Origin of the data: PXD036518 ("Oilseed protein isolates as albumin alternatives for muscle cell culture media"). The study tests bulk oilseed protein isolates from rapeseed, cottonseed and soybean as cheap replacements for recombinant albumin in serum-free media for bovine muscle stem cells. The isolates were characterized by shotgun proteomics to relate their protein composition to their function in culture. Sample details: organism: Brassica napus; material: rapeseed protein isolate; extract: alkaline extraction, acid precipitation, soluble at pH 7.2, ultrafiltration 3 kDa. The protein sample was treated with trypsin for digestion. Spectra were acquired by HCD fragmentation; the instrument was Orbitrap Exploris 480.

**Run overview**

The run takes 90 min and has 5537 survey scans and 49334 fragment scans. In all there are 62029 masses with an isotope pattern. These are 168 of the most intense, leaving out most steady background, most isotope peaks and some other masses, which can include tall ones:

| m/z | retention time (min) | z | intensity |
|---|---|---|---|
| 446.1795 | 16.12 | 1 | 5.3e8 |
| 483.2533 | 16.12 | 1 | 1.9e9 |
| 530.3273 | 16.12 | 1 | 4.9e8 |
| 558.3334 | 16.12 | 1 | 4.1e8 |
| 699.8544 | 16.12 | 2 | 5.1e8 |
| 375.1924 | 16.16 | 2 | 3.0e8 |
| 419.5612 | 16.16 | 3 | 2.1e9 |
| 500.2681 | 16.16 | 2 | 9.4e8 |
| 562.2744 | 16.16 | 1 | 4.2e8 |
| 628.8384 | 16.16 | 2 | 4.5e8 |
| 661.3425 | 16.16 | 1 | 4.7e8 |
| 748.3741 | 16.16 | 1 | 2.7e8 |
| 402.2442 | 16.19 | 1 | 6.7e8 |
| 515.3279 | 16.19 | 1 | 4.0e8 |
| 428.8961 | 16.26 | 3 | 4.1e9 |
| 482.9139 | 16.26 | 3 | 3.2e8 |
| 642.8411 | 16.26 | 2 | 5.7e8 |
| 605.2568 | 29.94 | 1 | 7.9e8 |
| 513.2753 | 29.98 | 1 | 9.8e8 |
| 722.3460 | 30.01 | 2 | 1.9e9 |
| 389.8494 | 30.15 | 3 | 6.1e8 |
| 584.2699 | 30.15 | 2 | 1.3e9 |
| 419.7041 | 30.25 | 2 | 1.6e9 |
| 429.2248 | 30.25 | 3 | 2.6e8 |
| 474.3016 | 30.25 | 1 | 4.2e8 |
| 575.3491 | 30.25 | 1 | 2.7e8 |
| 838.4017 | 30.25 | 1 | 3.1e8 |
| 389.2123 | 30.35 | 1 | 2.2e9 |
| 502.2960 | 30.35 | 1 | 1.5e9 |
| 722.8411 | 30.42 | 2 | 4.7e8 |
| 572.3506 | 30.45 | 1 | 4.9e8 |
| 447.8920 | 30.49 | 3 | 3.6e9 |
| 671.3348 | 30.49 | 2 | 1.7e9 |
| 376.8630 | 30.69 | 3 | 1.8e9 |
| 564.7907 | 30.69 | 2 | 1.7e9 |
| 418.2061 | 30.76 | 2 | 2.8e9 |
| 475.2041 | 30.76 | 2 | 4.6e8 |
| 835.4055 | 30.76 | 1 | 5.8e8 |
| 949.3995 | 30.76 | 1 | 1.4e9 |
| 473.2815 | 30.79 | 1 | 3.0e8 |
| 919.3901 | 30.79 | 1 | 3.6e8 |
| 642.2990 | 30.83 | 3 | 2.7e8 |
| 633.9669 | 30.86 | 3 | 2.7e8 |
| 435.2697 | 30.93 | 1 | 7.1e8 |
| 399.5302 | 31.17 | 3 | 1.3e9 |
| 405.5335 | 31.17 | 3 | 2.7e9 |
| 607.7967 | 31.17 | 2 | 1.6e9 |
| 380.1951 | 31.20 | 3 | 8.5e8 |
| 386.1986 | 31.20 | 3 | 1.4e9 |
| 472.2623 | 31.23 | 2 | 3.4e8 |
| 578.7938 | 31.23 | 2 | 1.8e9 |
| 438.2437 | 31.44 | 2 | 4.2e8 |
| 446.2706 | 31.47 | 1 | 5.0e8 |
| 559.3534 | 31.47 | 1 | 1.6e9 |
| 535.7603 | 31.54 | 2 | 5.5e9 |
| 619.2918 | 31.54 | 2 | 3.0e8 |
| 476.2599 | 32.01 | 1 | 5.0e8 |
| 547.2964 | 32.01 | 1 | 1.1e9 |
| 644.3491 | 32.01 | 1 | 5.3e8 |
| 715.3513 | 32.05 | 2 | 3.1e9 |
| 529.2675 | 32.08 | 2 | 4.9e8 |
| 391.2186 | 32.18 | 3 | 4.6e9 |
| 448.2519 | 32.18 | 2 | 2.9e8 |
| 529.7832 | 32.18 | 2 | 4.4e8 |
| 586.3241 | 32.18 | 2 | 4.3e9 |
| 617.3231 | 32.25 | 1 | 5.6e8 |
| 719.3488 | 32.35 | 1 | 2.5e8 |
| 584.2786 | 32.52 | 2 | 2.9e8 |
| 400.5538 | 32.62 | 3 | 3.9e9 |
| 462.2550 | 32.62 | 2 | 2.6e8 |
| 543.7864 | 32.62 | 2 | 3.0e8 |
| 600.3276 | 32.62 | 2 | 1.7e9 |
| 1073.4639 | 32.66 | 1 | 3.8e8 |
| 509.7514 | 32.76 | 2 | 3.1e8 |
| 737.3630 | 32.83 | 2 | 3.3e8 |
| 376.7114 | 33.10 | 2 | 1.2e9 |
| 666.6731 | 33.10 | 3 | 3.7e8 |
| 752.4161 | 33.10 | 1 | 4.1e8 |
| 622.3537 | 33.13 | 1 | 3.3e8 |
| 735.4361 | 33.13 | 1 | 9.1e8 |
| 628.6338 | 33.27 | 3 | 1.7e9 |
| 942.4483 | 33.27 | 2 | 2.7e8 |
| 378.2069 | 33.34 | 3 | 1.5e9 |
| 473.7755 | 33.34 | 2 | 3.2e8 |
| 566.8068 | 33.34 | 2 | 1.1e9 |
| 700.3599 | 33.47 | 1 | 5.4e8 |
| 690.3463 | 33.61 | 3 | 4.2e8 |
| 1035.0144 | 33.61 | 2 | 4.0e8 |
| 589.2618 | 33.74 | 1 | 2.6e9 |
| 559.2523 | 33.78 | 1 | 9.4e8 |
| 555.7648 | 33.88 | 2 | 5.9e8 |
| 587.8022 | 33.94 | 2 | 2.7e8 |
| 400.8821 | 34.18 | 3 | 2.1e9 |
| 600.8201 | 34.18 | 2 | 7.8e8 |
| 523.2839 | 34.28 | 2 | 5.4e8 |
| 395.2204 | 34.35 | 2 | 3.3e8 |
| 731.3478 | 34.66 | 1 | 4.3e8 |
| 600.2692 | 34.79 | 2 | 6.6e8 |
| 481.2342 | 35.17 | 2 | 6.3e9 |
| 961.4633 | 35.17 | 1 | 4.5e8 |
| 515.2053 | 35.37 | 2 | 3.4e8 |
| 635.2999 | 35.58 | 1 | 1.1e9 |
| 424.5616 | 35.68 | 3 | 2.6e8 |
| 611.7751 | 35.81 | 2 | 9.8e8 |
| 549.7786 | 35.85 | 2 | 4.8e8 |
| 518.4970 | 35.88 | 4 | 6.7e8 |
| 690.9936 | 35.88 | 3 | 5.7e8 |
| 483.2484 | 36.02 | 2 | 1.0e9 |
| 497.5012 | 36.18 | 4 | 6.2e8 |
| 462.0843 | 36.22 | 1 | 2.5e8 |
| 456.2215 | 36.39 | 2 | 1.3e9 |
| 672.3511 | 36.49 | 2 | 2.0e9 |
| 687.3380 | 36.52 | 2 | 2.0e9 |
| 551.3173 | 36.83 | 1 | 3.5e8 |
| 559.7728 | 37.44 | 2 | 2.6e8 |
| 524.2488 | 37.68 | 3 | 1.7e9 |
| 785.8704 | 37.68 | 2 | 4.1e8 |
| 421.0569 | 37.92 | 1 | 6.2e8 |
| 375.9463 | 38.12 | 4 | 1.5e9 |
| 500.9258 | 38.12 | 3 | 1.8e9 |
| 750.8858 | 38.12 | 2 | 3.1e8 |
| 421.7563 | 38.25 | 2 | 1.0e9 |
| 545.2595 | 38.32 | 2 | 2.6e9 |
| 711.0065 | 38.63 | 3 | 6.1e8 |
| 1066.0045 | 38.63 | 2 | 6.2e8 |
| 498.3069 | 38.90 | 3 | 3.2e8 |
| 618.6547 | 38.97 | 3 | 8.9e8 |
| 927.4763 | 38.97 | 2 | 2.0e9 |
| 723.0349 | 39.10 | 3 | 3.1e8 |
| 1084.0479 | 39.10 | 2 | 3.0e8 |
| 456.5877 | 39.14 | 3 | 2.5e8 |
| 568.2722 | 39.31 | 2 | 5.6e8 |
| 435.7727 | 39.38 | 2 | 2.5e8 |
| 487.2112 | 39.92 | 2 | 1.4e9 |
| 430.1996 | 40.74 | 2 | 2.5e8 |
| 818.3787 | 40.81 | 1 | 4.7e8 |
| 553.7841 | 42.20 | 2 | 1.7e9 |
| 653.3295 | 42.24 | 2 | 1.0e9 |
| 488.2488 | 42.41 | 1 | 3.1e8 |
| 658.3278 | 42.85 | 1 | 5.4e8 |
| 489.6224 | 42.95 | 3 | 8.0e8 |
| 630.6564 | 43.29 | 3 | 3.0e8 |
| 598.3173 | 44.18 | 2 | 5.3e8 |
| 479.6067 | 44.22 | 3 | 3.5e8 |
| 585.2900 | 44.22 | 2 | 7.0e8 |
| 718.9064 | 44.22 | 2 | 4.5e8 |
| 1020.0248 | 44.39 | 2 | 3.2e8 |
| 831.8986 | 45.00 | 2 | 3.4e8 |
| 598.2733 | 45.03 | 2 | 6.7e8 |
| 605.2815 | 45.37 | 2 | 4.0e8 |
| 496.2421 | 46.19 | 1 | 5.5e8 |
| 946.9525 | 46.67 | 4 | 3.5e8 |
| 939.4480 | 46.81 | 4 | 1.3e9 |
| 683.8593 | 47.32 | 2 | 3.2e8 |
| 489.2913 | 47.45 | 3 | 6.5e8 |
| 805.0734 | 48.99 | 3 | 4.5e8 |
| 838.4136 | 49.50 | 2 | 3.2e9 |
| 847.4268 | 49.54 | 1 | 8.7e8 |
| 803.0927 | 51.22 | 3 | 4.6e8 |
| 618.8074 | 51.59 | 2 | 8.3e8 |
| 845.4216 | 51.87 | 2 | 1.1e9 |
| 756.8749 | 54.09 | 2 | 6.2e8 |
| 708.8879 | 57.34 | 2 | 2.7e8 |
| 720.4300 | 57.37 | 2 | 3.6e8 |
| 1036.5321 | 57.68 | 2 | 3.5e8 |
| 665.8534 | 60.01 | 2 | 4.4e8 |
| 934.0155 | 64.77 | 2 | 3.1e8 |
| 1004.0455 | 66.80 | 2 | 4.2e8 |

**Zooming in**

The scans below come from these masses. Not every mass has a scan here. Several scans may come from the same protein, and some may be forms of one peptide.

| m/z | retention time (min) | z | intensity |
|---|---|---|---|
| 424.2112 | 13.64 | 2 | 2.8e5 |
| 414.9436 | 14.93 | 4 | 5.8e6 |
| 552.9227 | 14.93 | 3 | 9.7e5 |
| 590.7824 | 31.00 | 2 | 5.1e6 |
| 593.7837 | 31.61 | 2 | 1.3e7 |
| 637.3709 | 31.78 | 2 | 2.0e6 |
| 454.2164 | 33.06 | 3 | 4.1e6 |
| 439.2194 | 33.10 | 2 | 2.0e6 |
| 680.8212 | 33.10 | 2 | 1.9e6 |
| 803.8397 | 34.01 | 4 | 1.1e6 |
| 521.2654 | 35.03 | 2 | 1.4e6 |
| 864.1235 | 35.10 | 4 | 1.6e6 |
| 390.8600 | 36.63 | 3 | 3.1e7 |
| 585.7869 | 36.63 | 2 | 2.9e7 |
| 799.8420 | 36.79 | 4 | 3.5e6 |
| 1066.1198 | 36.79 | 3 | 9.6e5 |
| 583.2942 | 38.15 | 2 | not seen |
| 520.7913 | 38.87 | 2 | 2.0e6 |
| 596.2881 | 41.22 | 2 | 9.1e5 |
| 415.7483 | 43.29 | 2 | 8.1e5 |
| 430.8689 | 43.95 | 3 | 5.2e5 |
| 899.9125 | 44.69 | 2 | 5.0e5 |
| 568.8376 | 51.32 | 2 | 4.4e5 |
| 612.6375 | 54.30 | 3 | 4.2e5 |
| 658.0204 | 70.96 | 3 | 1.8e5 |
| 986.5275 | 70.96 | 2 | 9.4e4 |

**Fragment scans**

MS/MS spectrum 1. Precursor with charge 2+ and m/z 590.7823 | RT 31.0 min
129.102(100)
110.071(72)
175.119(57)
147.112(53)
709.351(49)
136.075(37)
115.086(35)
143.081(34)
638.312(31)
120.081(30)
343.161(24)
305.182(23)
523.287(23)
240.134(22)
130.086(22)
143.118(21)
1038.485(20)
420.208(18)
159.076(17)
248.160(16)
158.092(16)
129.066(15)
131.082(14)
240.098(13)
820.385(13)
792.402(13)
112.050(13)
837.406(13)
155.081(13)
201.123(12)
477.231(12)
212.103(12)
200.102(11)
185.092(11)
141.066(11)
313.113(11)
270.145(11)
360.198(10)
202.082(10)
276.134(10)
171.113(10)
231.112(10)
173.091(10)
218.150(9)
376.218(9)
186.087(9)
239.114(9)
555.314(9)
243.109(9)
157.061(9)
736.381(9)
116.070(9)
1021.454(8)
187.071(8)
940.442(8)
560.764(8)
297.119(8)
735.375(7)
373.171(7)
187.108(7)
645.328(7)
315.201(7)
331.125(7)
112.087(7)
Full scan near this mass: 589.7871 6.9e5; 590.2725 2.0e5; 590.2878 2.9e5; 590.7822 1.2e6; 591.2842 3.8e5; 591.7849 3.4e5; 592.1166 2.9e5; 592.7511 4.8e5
Top hit: AASNQADFQTK (99%)
Source protein: a variant or close relative of Serpin domain-containing protein (HID58_037727, A0ABQ8BM61)
Fragment assignments:
115.086 → a2
120.081 → imm F
129.102 → y1-18
130.086 → y1-17
143.081 → b2
147.112 → y1
212.103 → b3-18
248.160 → y2
376.218 → y3
523.287 → y4
638.312 → y5
709.351 → y6
820.385 → y7-17
837.406 → y7
1021.454 → y9-17
1038.485 → y9

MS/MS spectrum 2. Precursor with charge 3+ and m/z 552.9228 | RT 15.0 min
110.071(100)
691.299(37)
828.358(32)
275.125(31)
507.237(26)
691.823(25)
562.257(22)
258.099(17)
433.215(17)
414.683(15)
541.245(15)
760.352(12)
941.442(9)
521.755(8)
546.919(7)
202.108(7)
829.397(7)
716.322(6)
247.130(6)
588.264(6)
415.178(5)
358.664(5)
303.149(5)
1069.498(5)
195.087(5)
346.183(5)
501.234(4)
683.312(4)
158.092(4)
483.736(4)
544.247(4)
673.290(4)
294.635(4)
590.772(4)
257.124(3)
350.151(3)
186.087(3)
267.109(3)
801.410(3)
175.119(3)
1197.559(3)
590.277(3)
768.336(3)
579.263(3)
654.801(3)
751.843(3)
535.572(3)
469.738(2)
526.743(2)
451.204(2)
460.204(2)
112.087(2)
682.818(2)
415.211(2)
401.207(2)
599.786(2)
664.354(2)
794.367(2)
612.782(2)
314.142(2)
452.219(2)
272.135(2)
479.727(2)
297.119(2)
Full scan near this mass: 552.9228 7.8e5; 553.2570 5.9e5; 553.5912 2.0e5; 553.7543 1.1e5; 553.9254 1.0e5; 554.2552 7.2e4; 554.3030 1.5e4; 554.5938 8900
Top hit: HHGQQQLHEESGGGR (99%)
Source protein: a variant or close relative of BnaC02g45160D protein (BnaC02g45160D, A0A078JHB9)
Fragment assignments:
110.071 → imm H
112.087 → imm R-17
158.092 → y1-17
175.119 → y1
186.087 → internal GQ
195.087 → internal HG
247.130 → a2
257.124 → internal QQ
267.109 → internal HE
272.135 → y3-17
275.125 → b2
294.635 → b5^2
346.183 → y4
350.151 → b6-17^2
358.664 → b6^2
414.683 → y8^2
433.215 → y5
451.204 → internal HGQQ
460.204 → b4
483.736 → b8^2
507.237 → y14^3
526.743 → y10-17^2
544.247 → y6-18
546.919 → p-18^3
562.257 → y6
588.264 → b5
590.277 → y11-18^2
590.772 → y11-17^2
612.782 → b10^2
654.801 → y12-17^2
673.290 → y7-18
682.818 → y13-18^2
683.312 → y13-17^2
691.299 → y7
691.823 → y13^2
716.322 → b6
751.843 → y14-17^2
760.352 → y14^2
828.358 → y8
941.442 → y9
1069.498 → y10
1197.559 → y11

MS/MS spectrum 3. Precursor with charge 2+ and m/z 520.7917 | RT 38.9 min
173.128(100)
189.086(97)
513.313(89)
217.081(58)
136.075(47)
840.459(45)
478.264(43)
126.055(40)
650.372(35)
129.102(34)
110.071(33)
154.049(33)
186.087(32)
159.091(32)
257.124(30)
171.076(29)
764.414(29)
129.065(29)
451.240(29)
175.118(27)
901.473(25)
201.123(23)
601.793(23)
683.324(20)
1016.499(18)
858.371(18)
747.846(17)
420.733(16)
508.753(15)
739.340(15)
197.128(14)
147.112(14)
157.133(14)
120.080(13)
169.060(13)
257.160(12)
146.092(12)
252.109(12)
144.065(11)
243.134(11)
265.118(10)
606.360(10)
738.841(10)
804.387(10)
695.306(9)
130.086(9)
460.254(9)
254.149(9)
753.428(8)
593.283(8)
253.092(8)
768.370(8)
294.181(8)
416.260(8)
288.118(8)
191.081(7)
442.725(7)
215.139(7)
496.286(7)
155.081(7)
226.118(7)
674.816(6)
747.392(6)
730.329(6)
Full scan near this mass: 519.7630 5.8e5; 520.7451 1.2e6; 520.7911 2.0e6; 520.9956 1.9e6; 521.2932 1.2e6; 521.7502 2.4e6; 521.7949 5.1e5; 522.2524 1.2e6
Top hit: SLSFKPSFK (99%)
Source protein: Serpin domain-containing protein (HID58_037727, A0ABQ8BM61)
Fragment assignments:
120.080 → imm F
129.102 → y1-18
130.086 → y1-17
147.112 → y1
173.128 → a2
201.123 → b2
294.181 → y2
420.733 → y7^2
460.254 → y4-18
478.264 → y4
606.360 → y5
753.428 → y6
840.459 → y7
Further peaks fit a co-eluting peptide: SEAGQIEYWDHNHPQIR [z=4] - y1 175.118, b2 217.081, b3 288.118, y3 416.260, y4 513.313, y5 650.372, y6 764.414, y7 901.473, y8 1016.499

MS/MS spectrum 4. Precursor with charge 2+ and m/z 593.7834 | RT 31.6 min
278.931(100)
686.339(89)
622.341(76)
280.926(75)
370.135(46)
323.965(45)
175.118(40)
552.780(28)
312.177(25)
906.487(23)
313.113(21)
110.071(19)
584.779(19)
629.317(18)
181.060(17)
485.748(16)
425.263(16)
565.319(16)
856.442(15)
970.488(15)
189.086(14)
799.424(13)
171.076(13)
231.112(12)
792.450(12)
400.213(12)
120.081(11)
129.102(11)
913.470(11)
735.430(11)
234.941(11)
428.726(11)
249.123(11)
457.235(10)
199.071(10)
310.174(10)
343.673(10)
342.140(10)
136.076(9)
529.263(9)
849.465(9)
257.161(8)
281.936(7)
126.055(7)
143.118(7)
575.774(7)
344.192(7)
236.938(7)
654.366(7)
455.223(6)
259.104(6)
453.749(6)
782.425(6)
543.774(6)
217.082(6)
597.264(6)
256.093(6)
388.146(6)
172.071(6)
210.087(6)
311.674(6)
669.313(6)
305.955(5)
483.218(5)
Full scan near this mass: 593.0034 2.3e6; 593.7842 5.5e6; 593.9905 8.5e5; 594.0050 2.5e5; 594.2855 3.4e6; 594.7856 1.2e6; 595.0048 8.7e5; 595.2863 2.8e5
Top hit: ESGGGLGGM[Oxidation]LHR (99%)
Source protein: BnaC02g45160D protein (BnaC02g45160D, A0A078JHB9)
Fragment assignments:
110.071 → imm H
172.071 → internal GGG
175.118 → y1
189.086 → a2
199.071 → b2-18
217.082 → b2
256.093 → b3-18
259.104 → internal SGGG
311.674 → y6-64^2
312.177 → y2
313.113 → b4-18
343.673 → y6^2
370.135 → b5-18
388.146 → b5
400.213 → y7^2
425.263 → y3
428.726 → y8^2
453.749 → y10-64^2
457.235 → y9^2
483.218 → b6-18
485.748 → y10^2
529.263 → y11^2
565.319 → y5-64
584.779 → p-18^2
597.264 → b8-18
622.341 → y6-64
629.317 → y5
669.313 → y6-17
686.339 → y6
792.450 → y8-64
799.424 → y7
849.465 → y9-64
856.442 → y8
906.487 → y10-64
913.470 → y9
970.488 → y10

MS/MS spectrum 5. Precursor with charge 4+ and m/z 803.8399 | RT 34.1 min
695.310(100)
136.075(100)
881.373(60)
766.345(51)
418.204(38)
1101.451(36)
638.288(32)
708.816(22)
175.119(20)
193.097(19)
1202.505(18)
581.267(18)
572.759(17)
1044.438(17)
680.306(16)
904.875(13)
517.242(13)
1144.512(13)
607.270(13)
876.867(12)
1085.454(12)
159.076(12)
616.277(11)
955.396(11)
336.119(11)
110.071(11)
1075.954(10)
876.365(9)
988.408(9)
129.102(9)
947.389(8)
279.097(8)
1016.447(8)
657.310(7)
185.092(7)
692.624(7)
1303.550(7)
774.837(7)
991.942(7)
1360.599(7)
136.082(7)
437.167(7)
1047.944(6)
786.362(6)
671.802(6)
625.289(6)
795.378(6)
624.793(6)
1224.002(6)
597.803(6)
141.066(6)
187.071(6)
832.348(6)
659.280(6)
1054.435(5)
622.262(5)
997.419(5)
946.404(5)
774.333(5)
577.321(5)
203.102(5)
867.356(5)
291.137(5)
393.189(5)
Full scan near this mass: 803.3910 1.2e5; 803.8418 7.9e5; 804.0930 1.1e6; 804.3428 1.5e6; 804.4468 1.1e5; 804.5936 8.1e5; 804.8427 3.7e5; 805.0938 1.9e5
Top hit: LPGHHDQSSGQSQGMGM[Oxidation]GTTTGYDAGGYGGER (90%) or LPGHHDQSSGQSQGM[Oxidation]GMGTTTGYDAGGYGGER (5%)
These differ only in where the modification sits.
Source protein: BnaC02g45160D protein (BnaC02g45160D, A0A078JHB9)
Fragment assignments for the first candidate:
110.071 → imm H
136.075 → imm Y
141.066 → internal GT-18
159.076 → internal GT
175.119 → y1
185.092 → internal TT-18
187.071 → internal DA
203.102 → internal TT
279.097 → internal YD
291.137 → y5^2
336.119 → internal GYD
393.189 → b7^2
418.204 → y4
437.167 → internal TGYD
572.759 → b11^2
581.267 → y5
607.270 → b12-18^2
616.277 → b12^2
638.288 → y6
657.310 → b6
680.306 → b13^2
695.310 → y7
708.816 → b14^2
766.345 → y8
774.333 → b15^2
774.837 → b15^2 isotope
867.356 → b17-18^2
876.365 → b17^2
876.867 → b17^2 isotope
881.373 → y9
904.875 → b18^2
955.396 → b19^2
1016.447 → b10
1044.438 → y10
1075.954 → b22-18^2
1101.451 → y11
1144.512 → b11
1202.505 → y12
1224.002 → b24^2
1303.550 → y13

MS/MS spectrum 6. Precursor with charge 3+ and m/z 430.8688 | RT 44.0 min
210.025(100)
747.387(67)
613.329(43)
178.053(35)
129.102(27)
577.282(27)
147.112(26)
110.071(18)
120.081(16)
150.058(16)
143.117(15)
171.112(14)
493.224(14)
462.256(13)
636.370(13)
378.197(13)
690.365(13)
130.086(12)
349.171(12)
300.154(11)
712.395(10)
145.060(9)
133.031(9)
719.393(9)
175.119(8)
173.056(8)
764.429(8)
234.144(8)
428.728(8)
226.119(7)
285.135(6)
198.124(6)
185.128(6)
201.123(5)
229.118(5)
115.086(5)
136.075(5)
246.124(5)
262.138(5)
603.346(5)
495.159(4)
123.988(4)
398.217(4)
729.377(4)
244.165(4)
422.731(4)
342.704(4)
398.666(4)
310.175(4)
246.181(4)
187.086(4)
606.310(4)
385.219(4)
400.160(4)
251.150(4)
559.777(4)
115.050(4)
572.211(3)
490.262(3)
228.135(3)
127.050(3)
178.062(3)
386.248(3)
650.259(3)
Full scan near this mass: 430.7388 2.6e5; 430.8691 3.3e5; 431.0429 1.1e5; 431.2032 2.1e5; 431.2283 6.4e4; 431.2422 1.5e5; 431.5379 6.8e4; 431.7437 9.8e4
Top hit: DGDFHLLDGSSK (99%)
Source protein: Serpin domain-containing protein (HID58_037727, A0ABQ8BM61)
Fragment assignments:
110.071 → imm H
120.081 → imm F
129.102 → y1-18
130.086 → y1-17
145.060 → a2
147.112 → y1
173.056 → b2
234.144 → y2
378.197 → y4
398.217 → internal FHL
400.160 → internal DFH
428.728 → y8^2
493.224 → y5
559.777 → y10^2
572.211 → b5
606.310 → y6
719.393 → y7

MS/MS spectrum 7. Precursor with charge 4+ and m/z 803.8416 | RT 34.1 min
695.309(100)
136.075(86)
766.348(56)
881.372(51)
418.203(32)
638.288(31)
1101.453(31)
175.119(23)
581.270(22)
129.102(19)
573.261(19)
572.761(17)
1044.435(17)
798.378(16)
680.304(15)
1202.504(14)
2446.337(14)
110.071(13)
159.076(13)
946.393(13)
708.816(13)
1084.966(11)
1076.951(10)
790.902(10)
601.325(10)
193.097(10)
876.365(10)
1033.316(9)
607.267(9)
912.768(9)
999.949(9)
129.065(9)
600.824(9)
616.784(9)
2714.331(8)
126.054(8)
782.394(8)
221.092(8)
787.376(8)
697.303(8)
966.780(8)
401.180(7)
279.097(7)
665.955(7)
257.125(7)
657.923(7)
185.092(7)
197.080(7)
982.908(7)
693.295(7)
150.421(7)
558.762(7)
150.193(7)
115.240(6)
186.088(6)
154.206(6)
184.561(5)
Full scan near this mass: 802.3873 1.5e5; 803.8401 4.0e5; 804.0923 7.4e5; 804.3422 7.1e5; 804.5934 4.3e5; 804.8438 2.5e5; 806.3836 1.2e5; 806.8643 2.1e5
Same precursor as scan 5 and at about the same time. Shared peaks include that scan's y5, y6, y7, y8, y9, y10, y11 and y12.
Top hit: LPGHHDQSSGQSQGMGM[Oxidation]GTTTGYDAGGYGGER (55%) or LPGHHDQSSGQSQGM[Oxidation]GMGTTTGYDAGGYGGER (35%)
These differ only in where the modification sits.
Source protein: BnaC02g45160D protein (BnaC02g45160D, A0A078JHB9)
Fragment assignments for the first candidate:
110.071 → imm H
129.065 → internal AG
136.075 → imm Y
159.076 → internal GT
175.119 → y1
186.088 → internal GQ
193.097 → internal GY-28
221.092 → internal GY
279.097 → internal YD
401.180 → y4-17
418.203 → y4
572.761 → b11^2
573.261 → b11^2 isotope
581.270 → y5
607.267 → b12-18^2
638.288 → y6
680.304 → b13^2
695.309 → y7
708.816 → b14^2
766.348 → y8
876.365 → b17^2
881.372 → y9
946.393 → b19-18^2
1044.435 → y10
1084.966 → b22^2
1101.453 → y11
1202.504 → y12

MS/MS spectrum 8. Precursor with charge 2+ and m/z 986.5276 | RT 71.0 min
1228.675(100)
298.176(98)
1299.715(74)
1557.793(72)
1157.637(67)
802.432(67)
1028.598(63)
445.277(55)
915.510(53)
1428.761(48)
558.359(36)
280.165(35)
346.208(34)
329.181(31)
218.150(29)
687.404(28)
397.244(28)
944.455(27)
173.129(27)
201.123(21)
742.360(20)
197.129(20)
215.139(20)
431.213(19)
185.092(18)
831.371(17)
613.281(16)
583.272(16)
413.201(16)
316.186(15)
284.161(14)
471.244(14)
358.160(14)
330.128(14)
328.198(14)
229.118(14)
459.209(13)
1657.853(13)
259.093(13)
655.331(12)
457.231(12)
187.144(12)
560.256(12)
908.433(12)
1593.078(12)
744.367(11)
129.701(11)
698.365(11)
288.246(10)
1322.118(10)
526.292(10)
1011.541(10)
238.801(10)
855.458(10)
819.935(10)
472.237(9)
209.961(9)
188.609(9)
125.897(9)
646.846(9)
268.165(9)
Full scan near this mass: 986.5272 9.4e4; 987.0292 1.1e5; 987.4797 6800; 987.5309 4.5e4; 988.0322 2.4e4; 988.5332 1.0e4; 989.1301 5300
Top hit: ITTVEEAAELIDELVQAK (99%)
Source protein: Acyl carrier protein, chloroplastic (ACL1.A1, P10352)
Fragment assignments:
187.144 → a2
197.129 → b2-18
201.123 → y2-17
215.139 → b2
218.150 → y2
229.118 → internal VE
259.093 → internal EE
298.176 → b3-18
316.186 → b3
328.198 → y3-18
329.181 → y3-17
330.128 → internal EEA
346.208 → y3
358.160 → internal VEE
397.244 → b4-18
431.213 → internal TTVE
445.277 → y4
457.231 → internal DELV
459.209 → internal TVEE
471.244 → internal ELID
526.292 → b5-18
558.359 → y5
655.331 → b6-18
687.404 → y6
802.432 → y7
819.935 → y15-18^2
915.510 → y8
944.455 → b9
1028.598 → y9
1157.637 → y10
1228.675 → y11
1299.715 → y12
1428.761 → y13
1557.793 → y14

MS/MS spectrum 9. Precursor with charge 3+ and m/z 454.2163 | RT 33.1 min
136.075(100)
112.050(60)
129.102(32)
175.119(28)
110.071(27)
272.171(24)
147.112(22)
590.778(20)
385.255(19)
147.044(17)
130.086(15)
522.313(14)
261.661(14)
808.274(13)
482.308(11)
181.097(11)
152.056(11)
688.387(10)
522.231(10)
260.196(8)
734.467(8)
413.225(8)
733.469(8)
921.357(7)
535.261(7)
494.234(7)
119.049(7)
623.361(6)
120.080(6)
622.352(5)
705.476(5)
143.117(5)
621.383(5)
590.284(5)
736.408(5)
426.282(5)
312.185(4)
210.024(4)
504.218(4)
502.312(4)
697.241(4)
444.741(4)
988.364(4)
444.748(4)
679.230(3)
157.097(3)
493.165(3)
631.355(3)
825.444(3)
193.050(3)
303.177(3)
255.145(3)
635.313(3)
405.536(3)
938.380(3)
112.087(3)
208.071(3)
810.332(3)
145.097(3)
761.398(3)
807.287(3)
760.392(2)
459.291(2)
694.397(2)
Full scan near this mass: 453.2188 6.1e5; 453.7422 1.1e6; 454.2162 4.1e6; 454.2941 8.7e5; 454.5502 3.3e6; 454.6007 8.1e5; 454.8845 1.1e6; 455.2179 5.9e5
Top hit: YQDEHGEEILK (99%)
Source protein: Annexin (HID58_018724, A0ABQ8DCE3)
Fragment assignments:
110.071 → imm H
129.102 → y1-18
130.086 → y1-17
136.075 → imm Y
147.112 → y1
260.196 → y2
413.225 → y7^2
535.261 → y9^2
590.284 → y10-18^2
590.778 → y10-17^2
688.387 → y6
825.444 → y7
988.364 → b8

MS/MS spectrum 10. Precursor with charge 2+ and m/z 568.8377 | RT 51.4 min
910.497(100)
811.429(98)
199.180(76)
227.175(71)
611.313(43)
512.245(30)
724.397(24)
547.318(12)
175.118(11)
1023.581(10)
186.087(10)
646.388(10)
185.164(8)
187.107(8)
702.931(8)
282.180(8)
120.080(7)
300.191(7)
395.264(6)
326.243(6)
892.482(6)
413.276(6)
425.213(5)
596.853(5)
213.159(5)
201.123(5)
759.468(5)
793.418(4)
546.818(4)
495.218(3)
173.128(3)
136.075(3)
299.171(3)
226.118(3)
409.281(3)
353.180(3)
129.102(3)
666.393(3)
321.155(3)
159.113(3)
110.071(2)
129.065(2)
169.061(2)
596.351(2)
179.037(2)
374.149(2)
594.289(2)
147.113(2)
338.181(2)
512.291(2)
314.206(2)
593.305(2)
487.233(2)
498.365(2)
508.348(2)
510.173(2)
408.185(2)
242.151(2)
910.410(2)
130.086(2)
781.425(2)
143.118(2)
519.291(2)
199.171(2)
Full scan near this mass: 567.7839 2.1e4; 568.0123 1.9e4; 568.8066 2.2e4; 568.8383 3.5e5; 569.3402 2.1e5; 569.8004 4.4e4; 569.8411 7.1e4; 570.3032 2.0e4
Top hit: LLVSLVSSYR (99%)
Source protein: Annexin (HID58_018724, A0ABQ8DCE3)
Fragment assignments:
136.075 → imm Y
159.113 → internal VS-28
173.128 → internal SL-28
175.118 → y1
185.164 → internal LV-28
187.107 → internal VS
199.180 → a2
201.123 → internal SL
213.159 → internal LV
227.175 → b2
282.180 → internal LVS-18
300.191 → internal LVS
321.155 → y2-17
326.243 → b3
338.181 → y2
395.264 → b4-18
408.185 → y3-17
413.276 → b4
425.213 → y3
495.218 → y4-17
508.348 → b5-18
512.245 → y4
512.291 → y9^2
593.305 → y5-18
594.289 → y5-17
611.313 → y5
724.397 → y6
793.418 → y7-18
811.429 → y7
892.482 → y8-18
910.497 → y8
1023.581 → y9

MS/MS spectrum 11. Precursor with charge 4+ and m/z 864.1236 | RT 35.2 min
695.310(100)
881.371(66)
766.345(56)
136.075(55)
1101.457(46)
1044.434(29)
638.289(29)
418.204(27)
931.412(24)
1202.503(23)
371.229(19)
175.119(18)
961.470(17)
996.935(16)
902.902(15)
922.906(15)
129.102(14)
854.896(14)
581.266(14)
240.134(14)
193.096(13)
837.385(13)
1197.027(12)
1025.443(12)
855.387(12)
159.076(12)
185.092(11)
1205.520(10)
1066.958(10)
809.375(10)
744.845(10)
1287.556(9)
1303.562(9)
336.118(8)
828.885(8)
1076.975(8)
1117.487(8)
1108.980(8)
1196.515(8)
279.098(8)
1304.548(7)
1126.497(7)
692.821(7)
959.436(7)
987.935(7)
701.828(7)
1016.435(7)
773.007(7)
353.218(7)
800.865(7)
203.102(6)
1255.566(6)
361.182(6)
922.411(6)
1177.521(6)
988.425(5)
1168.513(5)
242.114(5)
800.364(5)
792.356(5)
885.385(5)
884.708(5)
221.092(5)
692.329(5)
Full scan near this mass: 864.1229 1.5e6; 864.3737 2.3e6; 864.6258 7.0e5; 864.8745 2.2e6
Against scan 5, this peptide measures about 241.13 Da heavier. Recurring here: scan 5's y6, y7, y8, y9, y10, y11, y12 and y13. Moved by the same mass, divided by the ion's charge: that scan's b17^2 to 996.935 (b19^2 here), b18^2 to 1025.443 (b20^2 here).
Top hit: EKLPGHHDQSSGQSQGMGMGTTTGYDAGGYGGER (99%)
Source protein: BnaC02g45160D protein (BnaC02g45160D, A0A078JHB9)
Fragment assignments:
136.075 → imm Y
159.076 → internal GT
175.119 → y1
185.092 → internal TT-18
193.096 → internal GY-28
203.102 → internal TT
221.092 → internal GY
240.134 → b2-18
279.098 → internal YD
336.118 → internal GYD
353.218 → b3-18
361.182 → y3
371.229 → b3
418.204 → y4
581.266 → y5
638.289 → y6
695.310 → y7
744.845 → b14^2
766.345 → y8
800.364 → b15-17^2
800.865 → b15-17^2 isotope
837.385 → b16^2
881.371 → y9
902.902 → b17^2
922.411 → b18-18^2
922.906 → b18-17^2
931.412 → b18^2
987.935 → b19-18^2
988.425 → b19-17^2
996.935 → b19^2
1016.435 → b20-18^2
1025.443 → b20^2
1044.434 → y10
1066.958 → b21-18^2
1101.457 → y11
1117.487 → b22-18^2
1126.497 → b22^2
1168.513 → b23-17^2
1196.515 → b24-18^2
1197.027 → b24-18^2 isotope
1202.503 → y12
1205.520 → b24^2
1303.562 → y13

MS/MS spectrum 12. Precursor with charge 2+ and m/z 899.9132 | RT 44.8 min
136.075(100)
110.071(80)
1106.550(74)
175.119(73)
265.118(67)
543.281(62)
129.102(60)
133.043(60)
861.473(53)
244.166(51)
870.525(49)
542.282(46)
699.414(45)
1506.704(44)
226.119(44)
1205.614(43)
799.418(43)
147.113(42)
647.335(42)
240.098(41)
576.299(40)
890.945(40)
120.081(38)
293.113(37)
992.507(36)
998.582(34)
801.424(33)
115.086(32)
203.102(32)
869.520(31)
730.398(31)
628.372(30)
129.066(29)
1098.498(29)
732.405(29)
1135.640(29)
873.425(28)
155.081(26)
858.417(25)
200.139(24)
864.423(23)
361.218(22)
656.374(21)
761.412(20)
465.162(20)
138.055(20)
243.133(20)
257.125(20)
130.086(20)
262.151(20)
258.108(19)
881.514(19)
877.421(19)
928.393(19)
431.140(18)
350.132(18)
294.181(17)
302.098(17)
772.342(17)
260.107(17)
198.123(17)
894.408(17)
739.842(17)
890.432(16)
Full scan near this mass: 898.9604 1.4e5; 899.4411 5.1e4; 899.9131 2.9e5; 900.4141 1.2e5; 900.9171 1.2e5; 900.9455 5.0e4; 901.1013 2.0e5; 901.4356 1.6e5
Top hit: YEGDEVNMTLATQEAK (99%)
Source protein: a variant or close relative of Annexin (HID58_018724, A0ABQ8DCE3)
Fragment assignments:
129.102 → y1-18
130.086 → y1-17
136.075 → imm Y
147.113 → y1
200.139 → y2-18
265.118 → a2
293.113 → b2
302.098 → internal EGD
350.132 → b3
431.140 → internal EGDE
465.162 → b4
576.299 → y5
647.335 → y6
861.473 → y8
992.507 → y9
1106.550 → y10
1205.614 → y11
1506.704 → y14

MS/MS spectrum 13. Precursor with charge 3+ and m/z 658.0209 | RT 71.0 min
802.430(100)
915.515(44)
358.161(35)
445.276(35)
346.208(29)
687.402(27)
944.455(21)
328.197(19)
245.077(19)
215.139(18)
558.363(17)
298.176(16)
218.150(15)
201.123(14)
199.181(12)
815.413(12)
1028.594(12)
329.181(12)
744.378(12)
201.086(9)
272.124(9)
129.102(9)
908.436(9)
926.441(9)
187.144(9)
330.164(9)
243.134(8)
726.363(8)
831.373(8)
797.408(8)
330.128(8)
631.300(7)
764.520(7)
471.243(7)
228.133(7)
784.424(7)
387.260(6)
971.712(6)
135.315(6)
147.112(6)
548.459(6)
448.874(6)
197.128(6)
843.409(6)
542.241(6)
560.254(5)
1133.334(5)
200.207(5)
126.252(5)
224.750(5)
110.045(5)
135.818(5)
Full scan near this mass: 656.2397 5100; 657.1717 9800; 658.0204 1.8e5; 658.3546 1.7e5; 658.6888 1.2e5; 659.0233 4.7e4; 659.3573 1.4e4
The same neutral mass as scan 8, in a different charge state and at about the same time. Recurring here: that scan's y2, y3, y4, y5, y6, y7, y8 and y9.
Top hit: ITTVEEAAELIDELVQAK (99%)
Source protein: Acyl carrier protein, chloroplastic (ACL1.A1, P10352)
Fragment assignments:
129.102 → y1-18
147.112 → y1
187.144 → a2
197.128 → b2-18
201.086 → internal EA
201.123 → y2-17
215.139 → b2
218.150 → y2
228.133 → internal VQ
243.134 → internal EL
245.077 → internal DE
272.124 → internal EAA
298.176 → b3-18
328.197 → y3-18
329.181 → y3-17
330.128 → internal EEA
330.164 → internal TVE
346.208 → y3
358.161 → internal VEE
445.276 → y4
471.243 → internal ELID
558.363 → y5
687.402 → y6
726.363 → b7-18
744.378 → b7
784.424 → y7-18
797.408 → b8-18
802.430 → y7
815.413 → b8
915.515 → y8
926.441 → b9-18
944.455 → b9
1028.594 → y9

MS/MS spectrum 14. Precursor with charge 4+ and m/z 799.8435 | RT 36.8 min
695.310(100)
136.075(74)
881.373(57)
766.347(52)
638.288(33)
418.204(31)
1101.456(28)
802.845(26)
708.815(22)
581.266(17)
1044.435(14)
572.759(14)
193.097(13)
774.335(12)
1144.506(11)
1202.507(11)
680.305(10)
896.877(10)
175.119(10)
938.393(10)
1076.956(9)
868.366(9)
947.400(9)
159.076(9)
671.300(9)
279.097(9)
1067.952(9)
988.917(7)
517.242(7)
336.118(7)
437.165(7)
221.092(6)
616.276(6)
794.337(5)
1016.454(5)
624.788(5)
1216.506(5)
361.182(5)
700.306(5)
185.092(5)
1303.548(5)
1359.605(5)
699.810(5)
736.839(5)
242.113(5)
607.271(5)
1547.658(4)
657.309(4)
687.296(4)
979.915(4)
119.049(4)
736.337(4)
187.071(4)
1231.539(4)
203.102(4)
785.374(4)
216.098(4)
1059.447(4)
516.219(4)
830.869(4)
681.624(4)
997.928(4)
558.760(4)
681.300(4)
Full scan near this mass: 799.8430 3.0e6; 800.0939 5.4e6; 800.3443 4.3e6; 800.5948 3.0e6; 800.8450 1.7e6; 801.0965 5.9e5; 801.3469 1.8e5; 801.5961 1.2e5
Against scan 5, the neutral mass is about 15.99 Da lighter. Recurring here: that scan's y6, y7, y8, y9, y10, y11, y12 and y13. Shifted by that mass, divided by the ion's charge: scan 5's b17^2 to 868.366, b18^2 to 896.877, b19^2 to 947.400.
Top hit: LPGHHDQSSGQSQGMGMGTTTGYDAGGYGGER (99%)
Source protein: BnaC02g45160D protein (BnaC02g45160D, A0A078JHB9)
Fragment assignments:
136.075 → imm Y
159.076 → internal GT
175.119 → y1
185.092 → internal TT-18
187.071 → internal DA
193.097 → internal GY-28
203.102 → internal TT
216.098 → internal QS
221.092 → internal GY
279.097 → internal YD
336.118 → internal GYD
361.182 → y3
418.204 → y4
437.165 → internal TGYD
572.759 → b11^2
581.266 → y5
607.271 → b12-18^2
616.276 → b12^2
638.288 → y6
657.309 → b6
671.300 → b13-18^2
680.305 → b13^2
695.310 → y7
699.810 → b14-18^2
700.306 → b14-17^2
708.815 → b14^2
766.347 → y8
774.335 → b15^2
785.374 → b7
794.337 → b16-17^2
802.845 → b16^2
868.366 → b17^2
881.373 → y9
896.877 → b18^2
938.393 → b19-18^2
947.400 → b19^2
988.917 → b20-18^2
997.928 → b20^2
1016.454 → b10
1044.435 → y10
1067.952 → b22-18^2
1076.956 → b22^2
1101.456 → y11
1144.506 → b11
1202.507 → y12
1231.539 → b12
1303.548 → y13
1359.605 → b13
1547.658 → b15

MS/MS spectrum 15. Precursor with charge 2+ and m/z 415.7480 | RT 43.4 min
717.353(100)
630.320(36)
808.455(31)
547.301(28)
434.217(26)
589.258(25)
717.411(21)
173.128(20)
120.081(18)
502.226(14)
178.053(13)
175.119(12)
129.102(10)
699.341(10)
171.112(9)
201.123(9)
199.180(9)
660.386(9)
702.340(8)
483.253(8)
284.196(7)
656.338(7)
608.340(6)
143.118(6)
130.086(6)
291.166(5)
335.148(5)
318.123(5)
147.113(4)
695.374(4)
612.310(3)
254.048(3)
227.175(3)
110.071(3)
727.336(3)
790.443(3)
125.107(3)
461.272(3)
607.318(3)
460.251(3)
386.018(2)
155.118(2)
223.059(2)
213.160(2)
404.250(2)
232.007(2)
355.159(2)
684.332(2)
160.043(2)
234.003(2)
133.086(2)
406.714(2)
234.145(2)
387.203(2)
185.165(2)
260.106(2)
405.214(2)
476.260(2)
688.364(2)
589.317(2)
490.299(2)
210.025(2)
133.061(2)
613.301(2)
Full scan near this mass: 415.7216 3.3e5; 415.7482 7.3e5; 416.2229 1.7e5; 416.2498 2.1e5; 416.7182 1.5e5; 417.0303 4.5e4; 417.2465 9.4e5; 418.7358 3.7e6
Top hit: LGLIVC[Carbamidomethyl]R (95%)
Source protein: Sm domain-containing protein (HID58_076631, A0ABQ7YP72)
Fragment assignments:
143.118 → a2
171.112 → b2
175.119 → y1
284.196 → b3
318.123 → y2-17
335.148 → y2
434.217 → y3
547.301 → y4
660.386 → y5
717.411 → y6

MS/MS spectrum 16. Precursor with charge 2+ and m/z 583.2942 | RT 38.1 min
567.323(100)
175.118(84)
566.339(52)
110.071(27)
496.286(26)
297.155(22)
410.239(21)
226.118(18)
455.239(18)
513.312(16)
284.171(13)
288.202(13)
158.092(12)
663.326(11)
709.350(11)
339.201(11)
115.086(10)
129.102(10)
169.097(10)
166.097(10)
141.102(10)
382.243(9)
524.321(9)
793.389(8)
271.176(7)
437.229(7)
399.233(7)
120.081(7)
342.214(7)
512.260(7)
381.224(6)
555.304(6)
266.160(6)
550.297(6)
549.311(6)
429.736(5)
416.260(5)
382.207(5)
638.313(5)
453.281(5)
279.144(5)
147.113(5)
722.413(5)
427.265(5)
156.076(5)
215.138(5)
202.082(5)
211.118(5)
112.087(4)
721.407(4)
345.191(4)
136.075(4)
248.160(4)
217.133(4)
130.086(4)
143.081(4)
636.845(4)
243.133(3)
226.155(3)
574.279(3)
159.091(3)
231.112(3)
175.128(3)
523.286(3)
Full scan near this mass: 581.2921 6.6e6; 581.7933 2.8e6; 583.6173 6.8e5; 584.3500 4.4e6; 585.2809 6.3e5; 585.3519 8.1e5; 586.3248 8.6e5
Top hit: AASNLADFQTK (90%)
Source protein: Serpin domain-containing protein (HID58_037727, A0ABQ8BM61)
Fragment assignments:
115.086 → a2
120.081 → imm F
129.102 → y1-18
130.086 → y1-17
143.081 → b2
147.113 → y1
248.160 → y2
512.260 → y9^2
523.286 → y4
638.313 → y5
709.350 → y6

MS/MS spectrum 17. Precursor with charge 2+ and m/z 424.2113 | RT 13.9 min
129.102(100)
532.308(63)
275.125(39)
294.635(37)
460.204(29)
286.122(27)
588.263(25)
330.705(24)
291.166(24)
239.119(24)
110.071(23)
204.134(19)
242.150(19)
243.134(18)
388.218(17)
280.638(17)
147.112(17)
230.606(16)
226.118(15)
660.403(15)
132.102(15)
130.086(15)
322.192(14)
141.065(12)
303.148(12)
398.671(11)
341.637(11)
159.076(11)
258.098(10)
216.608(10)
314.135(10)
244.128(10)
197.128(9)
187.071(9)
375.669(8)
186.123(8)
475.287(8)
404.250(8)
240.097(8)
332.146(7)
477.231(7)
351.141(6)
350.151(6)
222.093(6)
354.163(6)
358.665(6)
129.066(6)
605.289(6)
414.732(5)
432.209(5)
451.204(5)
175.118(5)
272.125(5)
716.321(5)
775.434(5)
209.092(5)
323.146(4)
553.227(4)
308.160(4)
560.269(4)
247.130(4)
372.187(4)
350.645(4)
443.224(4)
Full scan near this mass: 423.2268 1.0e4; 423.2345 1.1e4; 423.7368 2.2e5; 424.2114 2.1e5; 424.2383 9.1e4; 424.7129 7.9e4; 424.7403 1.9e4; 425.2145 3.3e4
Relative to scan 2, this peptide measures about 809.34 Da lighter. Shared peaks include that scan's b2, b4, b5, b5^2, b6 and b6^2. Moved by the same mass: scan 2's y9 to 132.102 (y1 here), y11 to 388.218 (y3 here).
Top hit: HHGQQQL (90%)
Source protein: BnaC02g45160D protein (BnaC02g45160D, A0A078JHB9)
Fragment assignments:
110.071 → imm H
132.102 → y1
222.093 → b4-17^2
230.606 → b4^2
242.150 → y2-18
243.134 → y2-17
247.130 → a2
275.125 → b2
286.122 → b5-17^2
294.635 → b5^2
314.135 → b3-18
323.146 → internal HGQ
332.146 → b3
350.151 → b6-17^2
358.665 → b6^2
388.218 → y3
432.209 → a4
451.204 → internal HGQQ
460.204 → b4
560.269 → a5
588.263 → b5
716.321 → b6

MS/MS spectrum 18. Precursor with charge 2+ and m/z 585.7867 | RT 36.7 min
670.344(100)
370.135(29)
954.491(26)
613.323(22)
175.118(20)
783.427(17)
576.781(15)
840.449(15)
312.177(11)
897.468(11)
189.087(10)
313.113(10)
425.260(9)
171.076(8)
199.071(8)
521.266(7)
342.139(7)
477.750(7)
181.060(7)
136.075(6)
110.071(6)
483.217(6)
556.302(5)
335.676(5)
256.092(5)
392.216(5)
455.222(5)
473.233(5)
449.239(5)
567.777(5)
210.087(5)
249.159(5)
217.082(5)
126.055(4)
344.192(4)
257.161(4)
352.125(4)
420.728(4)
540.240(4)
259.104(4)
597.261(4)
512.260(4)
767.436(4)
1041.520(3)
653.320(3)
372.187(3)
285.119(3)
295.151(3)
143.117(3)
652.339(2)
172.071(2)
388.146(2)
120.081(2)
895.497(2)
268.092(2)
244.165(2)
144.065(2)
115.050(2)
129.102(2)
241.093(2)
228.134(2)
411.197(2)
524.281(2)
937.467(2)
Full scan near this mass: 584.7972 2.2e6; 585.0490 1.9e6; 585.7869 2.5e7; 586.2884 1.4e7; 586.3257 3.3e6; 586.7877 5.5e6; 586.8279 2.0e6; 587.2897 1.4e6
Against scan 4, this peptide measures about 15.99 Da lighter. Shared peaks include that scan's b2, b5, y1, y2 and y3. Moved by the same mass, divided by the ion's charge: scan 4's y5 to 613.323, y6 to 670.344, y6^2 to 335.676, y7 to 783.427, y7^2 to 392.216.
Top hit: ESGGGLGGMLHR (99%)
Source protein: BnaC02g45160D protein (BnaC02g45160D, A0A078JHB9)
Fragment assignments:
110.071 → imm H
115.050 → internal GG
172.071 → internal GGG
175.118 → y1
189.087 → a2
199.071 → b2-18
217.082 → b2
228.134 → internal GGL
256.092 → b3-18
259.104 → internal SGGG
295.151 → y2-17
312.177 → y2
313.113 → b4-18
335.676 → y6^2
370.135 → b5-18
388.146 → b5
392.216 → y7^2
420.728 → y8^2
425.260 → y3
449.239 → y9^2
477.750 → y10^2
483.217 → b6-18
512.260 → y11-18^2
521.266 → y11^2
540.240 → b7-18
556.302 → y4
576.781 → p-18^2
597.261 → b8-18
613.323 → y5
653.320 → y6-17
670.344 → y6
783.427 → y7
840.449 → y8
897.468 → y9
937.467 → y10-17
954.491 → y10
1041.520 → y11

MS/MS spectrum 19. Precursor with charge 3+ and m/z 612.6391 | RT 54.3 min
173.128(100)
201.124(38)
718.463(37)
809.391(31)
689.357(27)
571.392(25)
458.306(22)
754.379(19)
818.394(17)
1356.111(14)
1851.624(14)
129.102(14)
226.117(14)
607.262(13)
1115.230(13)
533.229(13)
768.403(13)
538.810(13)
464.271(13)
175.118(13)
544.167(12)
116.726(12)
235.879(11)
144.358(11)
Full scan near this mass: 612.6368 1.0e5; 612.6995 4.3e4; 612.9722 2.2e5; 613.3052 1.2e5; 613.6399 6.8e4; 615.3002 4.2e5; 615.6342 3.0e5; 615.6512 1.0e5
Top hit: SLEEGDEDDKFLGLLR (90%)
Source protein: Annexin (HID58_018724, A0ABQ8DCE3)
Fragment assignments:
173.128 → a2
175.118 → y1
201.124 → b2
458.306 → y4
538.810 → y9^2
571.392 → y5
689.357 → y12^2
718.463 → y6
809.391 → y14-18^2
818.394 → y14^2

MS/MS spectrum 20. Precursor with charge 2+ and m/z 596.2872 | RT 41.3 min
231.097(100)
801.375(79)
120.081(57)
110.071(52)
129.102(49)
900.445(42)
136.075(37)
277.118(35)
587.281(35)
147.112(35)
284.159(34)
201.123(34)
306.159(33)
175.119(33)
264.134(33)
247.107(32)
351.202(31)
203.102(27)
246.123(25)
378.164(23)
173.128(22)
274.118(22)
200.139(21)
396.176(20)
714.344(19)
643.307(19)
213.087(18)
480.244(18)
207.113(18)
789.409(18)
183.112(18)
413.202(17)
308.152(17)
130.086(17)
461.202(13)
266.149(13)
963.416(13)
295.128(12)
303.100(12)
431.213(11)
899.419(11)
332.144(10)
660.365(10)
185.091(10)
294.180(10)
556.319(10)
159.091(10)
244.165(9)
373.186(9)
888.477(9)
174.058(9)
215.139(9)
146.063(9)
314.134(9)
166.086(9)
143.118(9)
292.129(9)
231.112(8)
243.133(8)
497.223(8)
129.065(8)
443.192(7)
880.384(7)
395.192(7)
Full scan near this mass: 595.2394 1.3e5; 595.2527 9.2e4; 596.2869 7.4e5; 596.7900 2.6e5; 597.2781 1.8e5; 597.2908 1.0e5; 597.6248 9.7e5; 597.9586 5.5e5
Top hit: QYVSAYEGFK (99%)
Source protein: Serpin domain-containing protein (HID58_037727, A0ABQ8BM61)
Fragment assignments:
120.081 → imm F
129.102 → y1-18
130.086 → y1-17
136.075 → imm Y
147.112 → y1
264.134 → a2
274.118 → b2-18
292.129 → b2
294.180 → y2
351.202 → y3
373.186 → b3-18
461.202 → b4-17
480.244 → y4
587.281 → p-18^2
643.307 → y5
714.344 → y6
801.375 → y7
880.384 → b8-18
900.445 → y8

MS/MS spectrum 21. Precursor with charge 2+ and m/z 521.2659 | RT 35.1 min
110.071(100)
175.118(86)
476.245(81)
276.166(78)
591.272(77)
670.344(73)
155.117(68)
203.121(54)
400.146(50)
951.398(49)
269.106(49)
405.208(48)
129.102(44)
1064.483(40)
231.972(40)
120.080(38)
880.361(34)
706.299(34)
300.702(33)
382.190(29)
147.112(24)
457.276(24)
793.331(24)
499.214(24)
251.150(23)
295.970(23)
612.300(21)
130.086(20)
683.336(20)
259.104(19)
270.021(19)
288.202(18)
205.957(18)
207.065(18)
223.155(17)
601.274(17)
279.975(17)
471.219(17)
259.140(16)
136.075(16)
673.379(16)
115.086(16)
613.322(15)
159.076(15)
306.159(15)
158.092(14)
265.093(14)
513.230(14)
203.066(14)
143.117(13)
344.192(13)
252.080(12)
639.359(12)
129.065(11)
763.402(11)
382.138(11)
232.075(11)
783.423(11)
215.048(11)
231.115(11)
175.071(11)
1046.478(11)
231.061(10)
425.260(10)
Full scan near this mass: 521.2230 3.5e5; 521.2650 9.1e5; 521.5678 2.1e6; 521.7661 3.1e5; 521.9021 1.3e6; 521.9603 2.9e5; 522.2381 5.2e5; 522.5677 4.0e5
Compared with scan 18, this peptide measures about 129.04 Da lighter. Recurring here: that scan's y1, y3, y5, y6 and y7. Shifted by that mass: scan 18's b5 to 259.104 (b4 here).
Top hit: SGGGLGGMLHR (99%)
Source protein: BnaC02g45160D protein (BnaC02g45160D, A0A078JHB9)
Fragment assignments:
110.071 → imm H
158.092 → y1-17
175.118 → y1
259.104 → b4
425.260 → y3
613.322 → y5
670.344 → y6
783.423 → y7

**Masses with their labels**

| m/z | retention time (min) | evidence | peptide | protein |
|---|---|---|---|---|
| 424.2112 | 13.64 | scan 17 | HHGQQQL | BnaC02g45160D protein (A0A078JHB9) |
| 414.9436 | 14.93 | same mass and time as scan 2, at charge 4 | HHGQQQLHEESGGGR | a variant or close relative of BnaC02g45160D protein (A0A078JHB9) |
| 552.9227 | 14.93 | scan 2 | HHGQQQLHEESGGGR | a variant or close relative of BnaC02g45160D protein (A0A078JHB9) |
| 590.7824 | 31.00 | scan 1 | AASNQADFQTK | a variant or close relative of Serpin domain-containing protein (A0ABQ8BM61) |
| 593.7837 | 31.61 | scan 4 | ESGGGLGGM[Oxidation]LHR | BnaC02g45160D protein (A0A078JHB9) |
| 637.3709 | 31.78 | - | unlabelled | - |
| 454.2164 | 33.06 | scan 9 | YQDEHGEEILK | Annexin (A0ABQ8DCE3) |
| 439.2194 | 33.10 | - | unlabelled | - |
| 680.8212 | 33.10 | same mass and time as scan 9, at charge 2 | YQDEHGEEILK | Annexin (A0ABQ8DCE3) |
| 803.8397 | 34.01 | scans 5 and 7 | LPGHHDQSSGQSQGMGM[Oxidation]GTTTGYDAGGYGGER (site uncertain) | BnaC02g45160D protein (A0A078JHB9) |
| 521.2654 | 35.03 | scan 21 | SGGGLGGMLHR | BnaC02g45160D protein (A0A078JHB9) |
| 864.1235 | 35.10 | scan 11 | EKLPGHHDQSSGQSQGMGMGTTTGYDAGGYGGER | BnaC02g45160D protein (A0A078JHB9) |
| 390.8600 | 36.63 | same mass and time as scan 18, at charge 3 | ESGGGLGGMLHR | BnaC02g45160D protein (A0A078JHB9) |
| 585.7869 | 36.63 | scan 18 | ESGGGLGGMLHR | BnaC02g45160D protein (A0A078JHB9) |
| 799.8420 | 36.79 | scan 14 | LPGHHDQSSGQSQGMGMGTTTGYDAGGYGGER | BnaC02g45160D protein (A0A078JHB9) |
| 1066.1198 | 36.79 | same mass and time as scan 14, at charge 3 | LPGHHDQSSGQSQGMGMGTTTGYDAGGYGGER | BnaC02g45160D protein (A0A078JHB9) |
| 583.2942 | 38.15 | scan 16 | AASNLADFQTK | Serpin domain-containing protein (A0ABQ8BM61) |
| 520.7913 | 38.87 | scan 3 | SLSFKPSFK | Serpin domain-containing protein (A0ABQ8BM61) |
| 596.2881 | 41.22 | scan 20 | QYVSAYEGFK | Serpin domain-containing protein (A0ABQ8BM61) |
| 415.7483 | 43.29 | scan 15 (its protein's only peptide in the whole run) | LGLIVC[Carbamidomethyl]R | Sm domain-containing protein (A0ABQ7YP72) (rests on one peptide) |
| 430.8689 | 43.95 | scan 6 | DGDFHLLDGSSK | Serpin domain-containing protein (A0ABQ8BM61) |
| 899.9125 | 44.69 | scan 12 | YEGDEVNMTLATQEAK | a variant or close relative of Annexin (A0ABQ8DCE3) |
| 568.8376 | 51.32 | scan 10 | LLVSLVSSYR | Annexin (A0ABQ8DCE3) |
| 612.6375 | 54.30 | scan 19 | SLEEGDEDDKFLGLLR | Annexin (A0ABQ8DCE3) |
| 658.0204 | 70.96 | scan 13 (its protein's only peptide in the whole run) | ITTVEEAAELIDELVQAK | ACL1.A1 (rests on one peptide) |
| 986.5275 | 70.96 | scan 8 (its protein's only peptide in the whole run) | ITTVEEAAELIDELVQAK | ACL1.A1 (rests on one peptide) |

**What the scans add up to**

- Scans 1, 3, 6, 16 and 20: 5 peptides of Serpin domain-containing protein (HID58_037727, A0ABQ8BM61) or of its close relatives.
- Scans 2, 4, 5, 7, 11, 14, 17, 18 and 21: 6 peptides of BnaC02g45160D protein (BnaC02g45160D, A0A078JHB9) or of its close relatives.
- Scans 9, 10, 12 and 19: 4 peptides of Annexin (HID58_018724, A0ABQ8DCE3) or of its close relatives.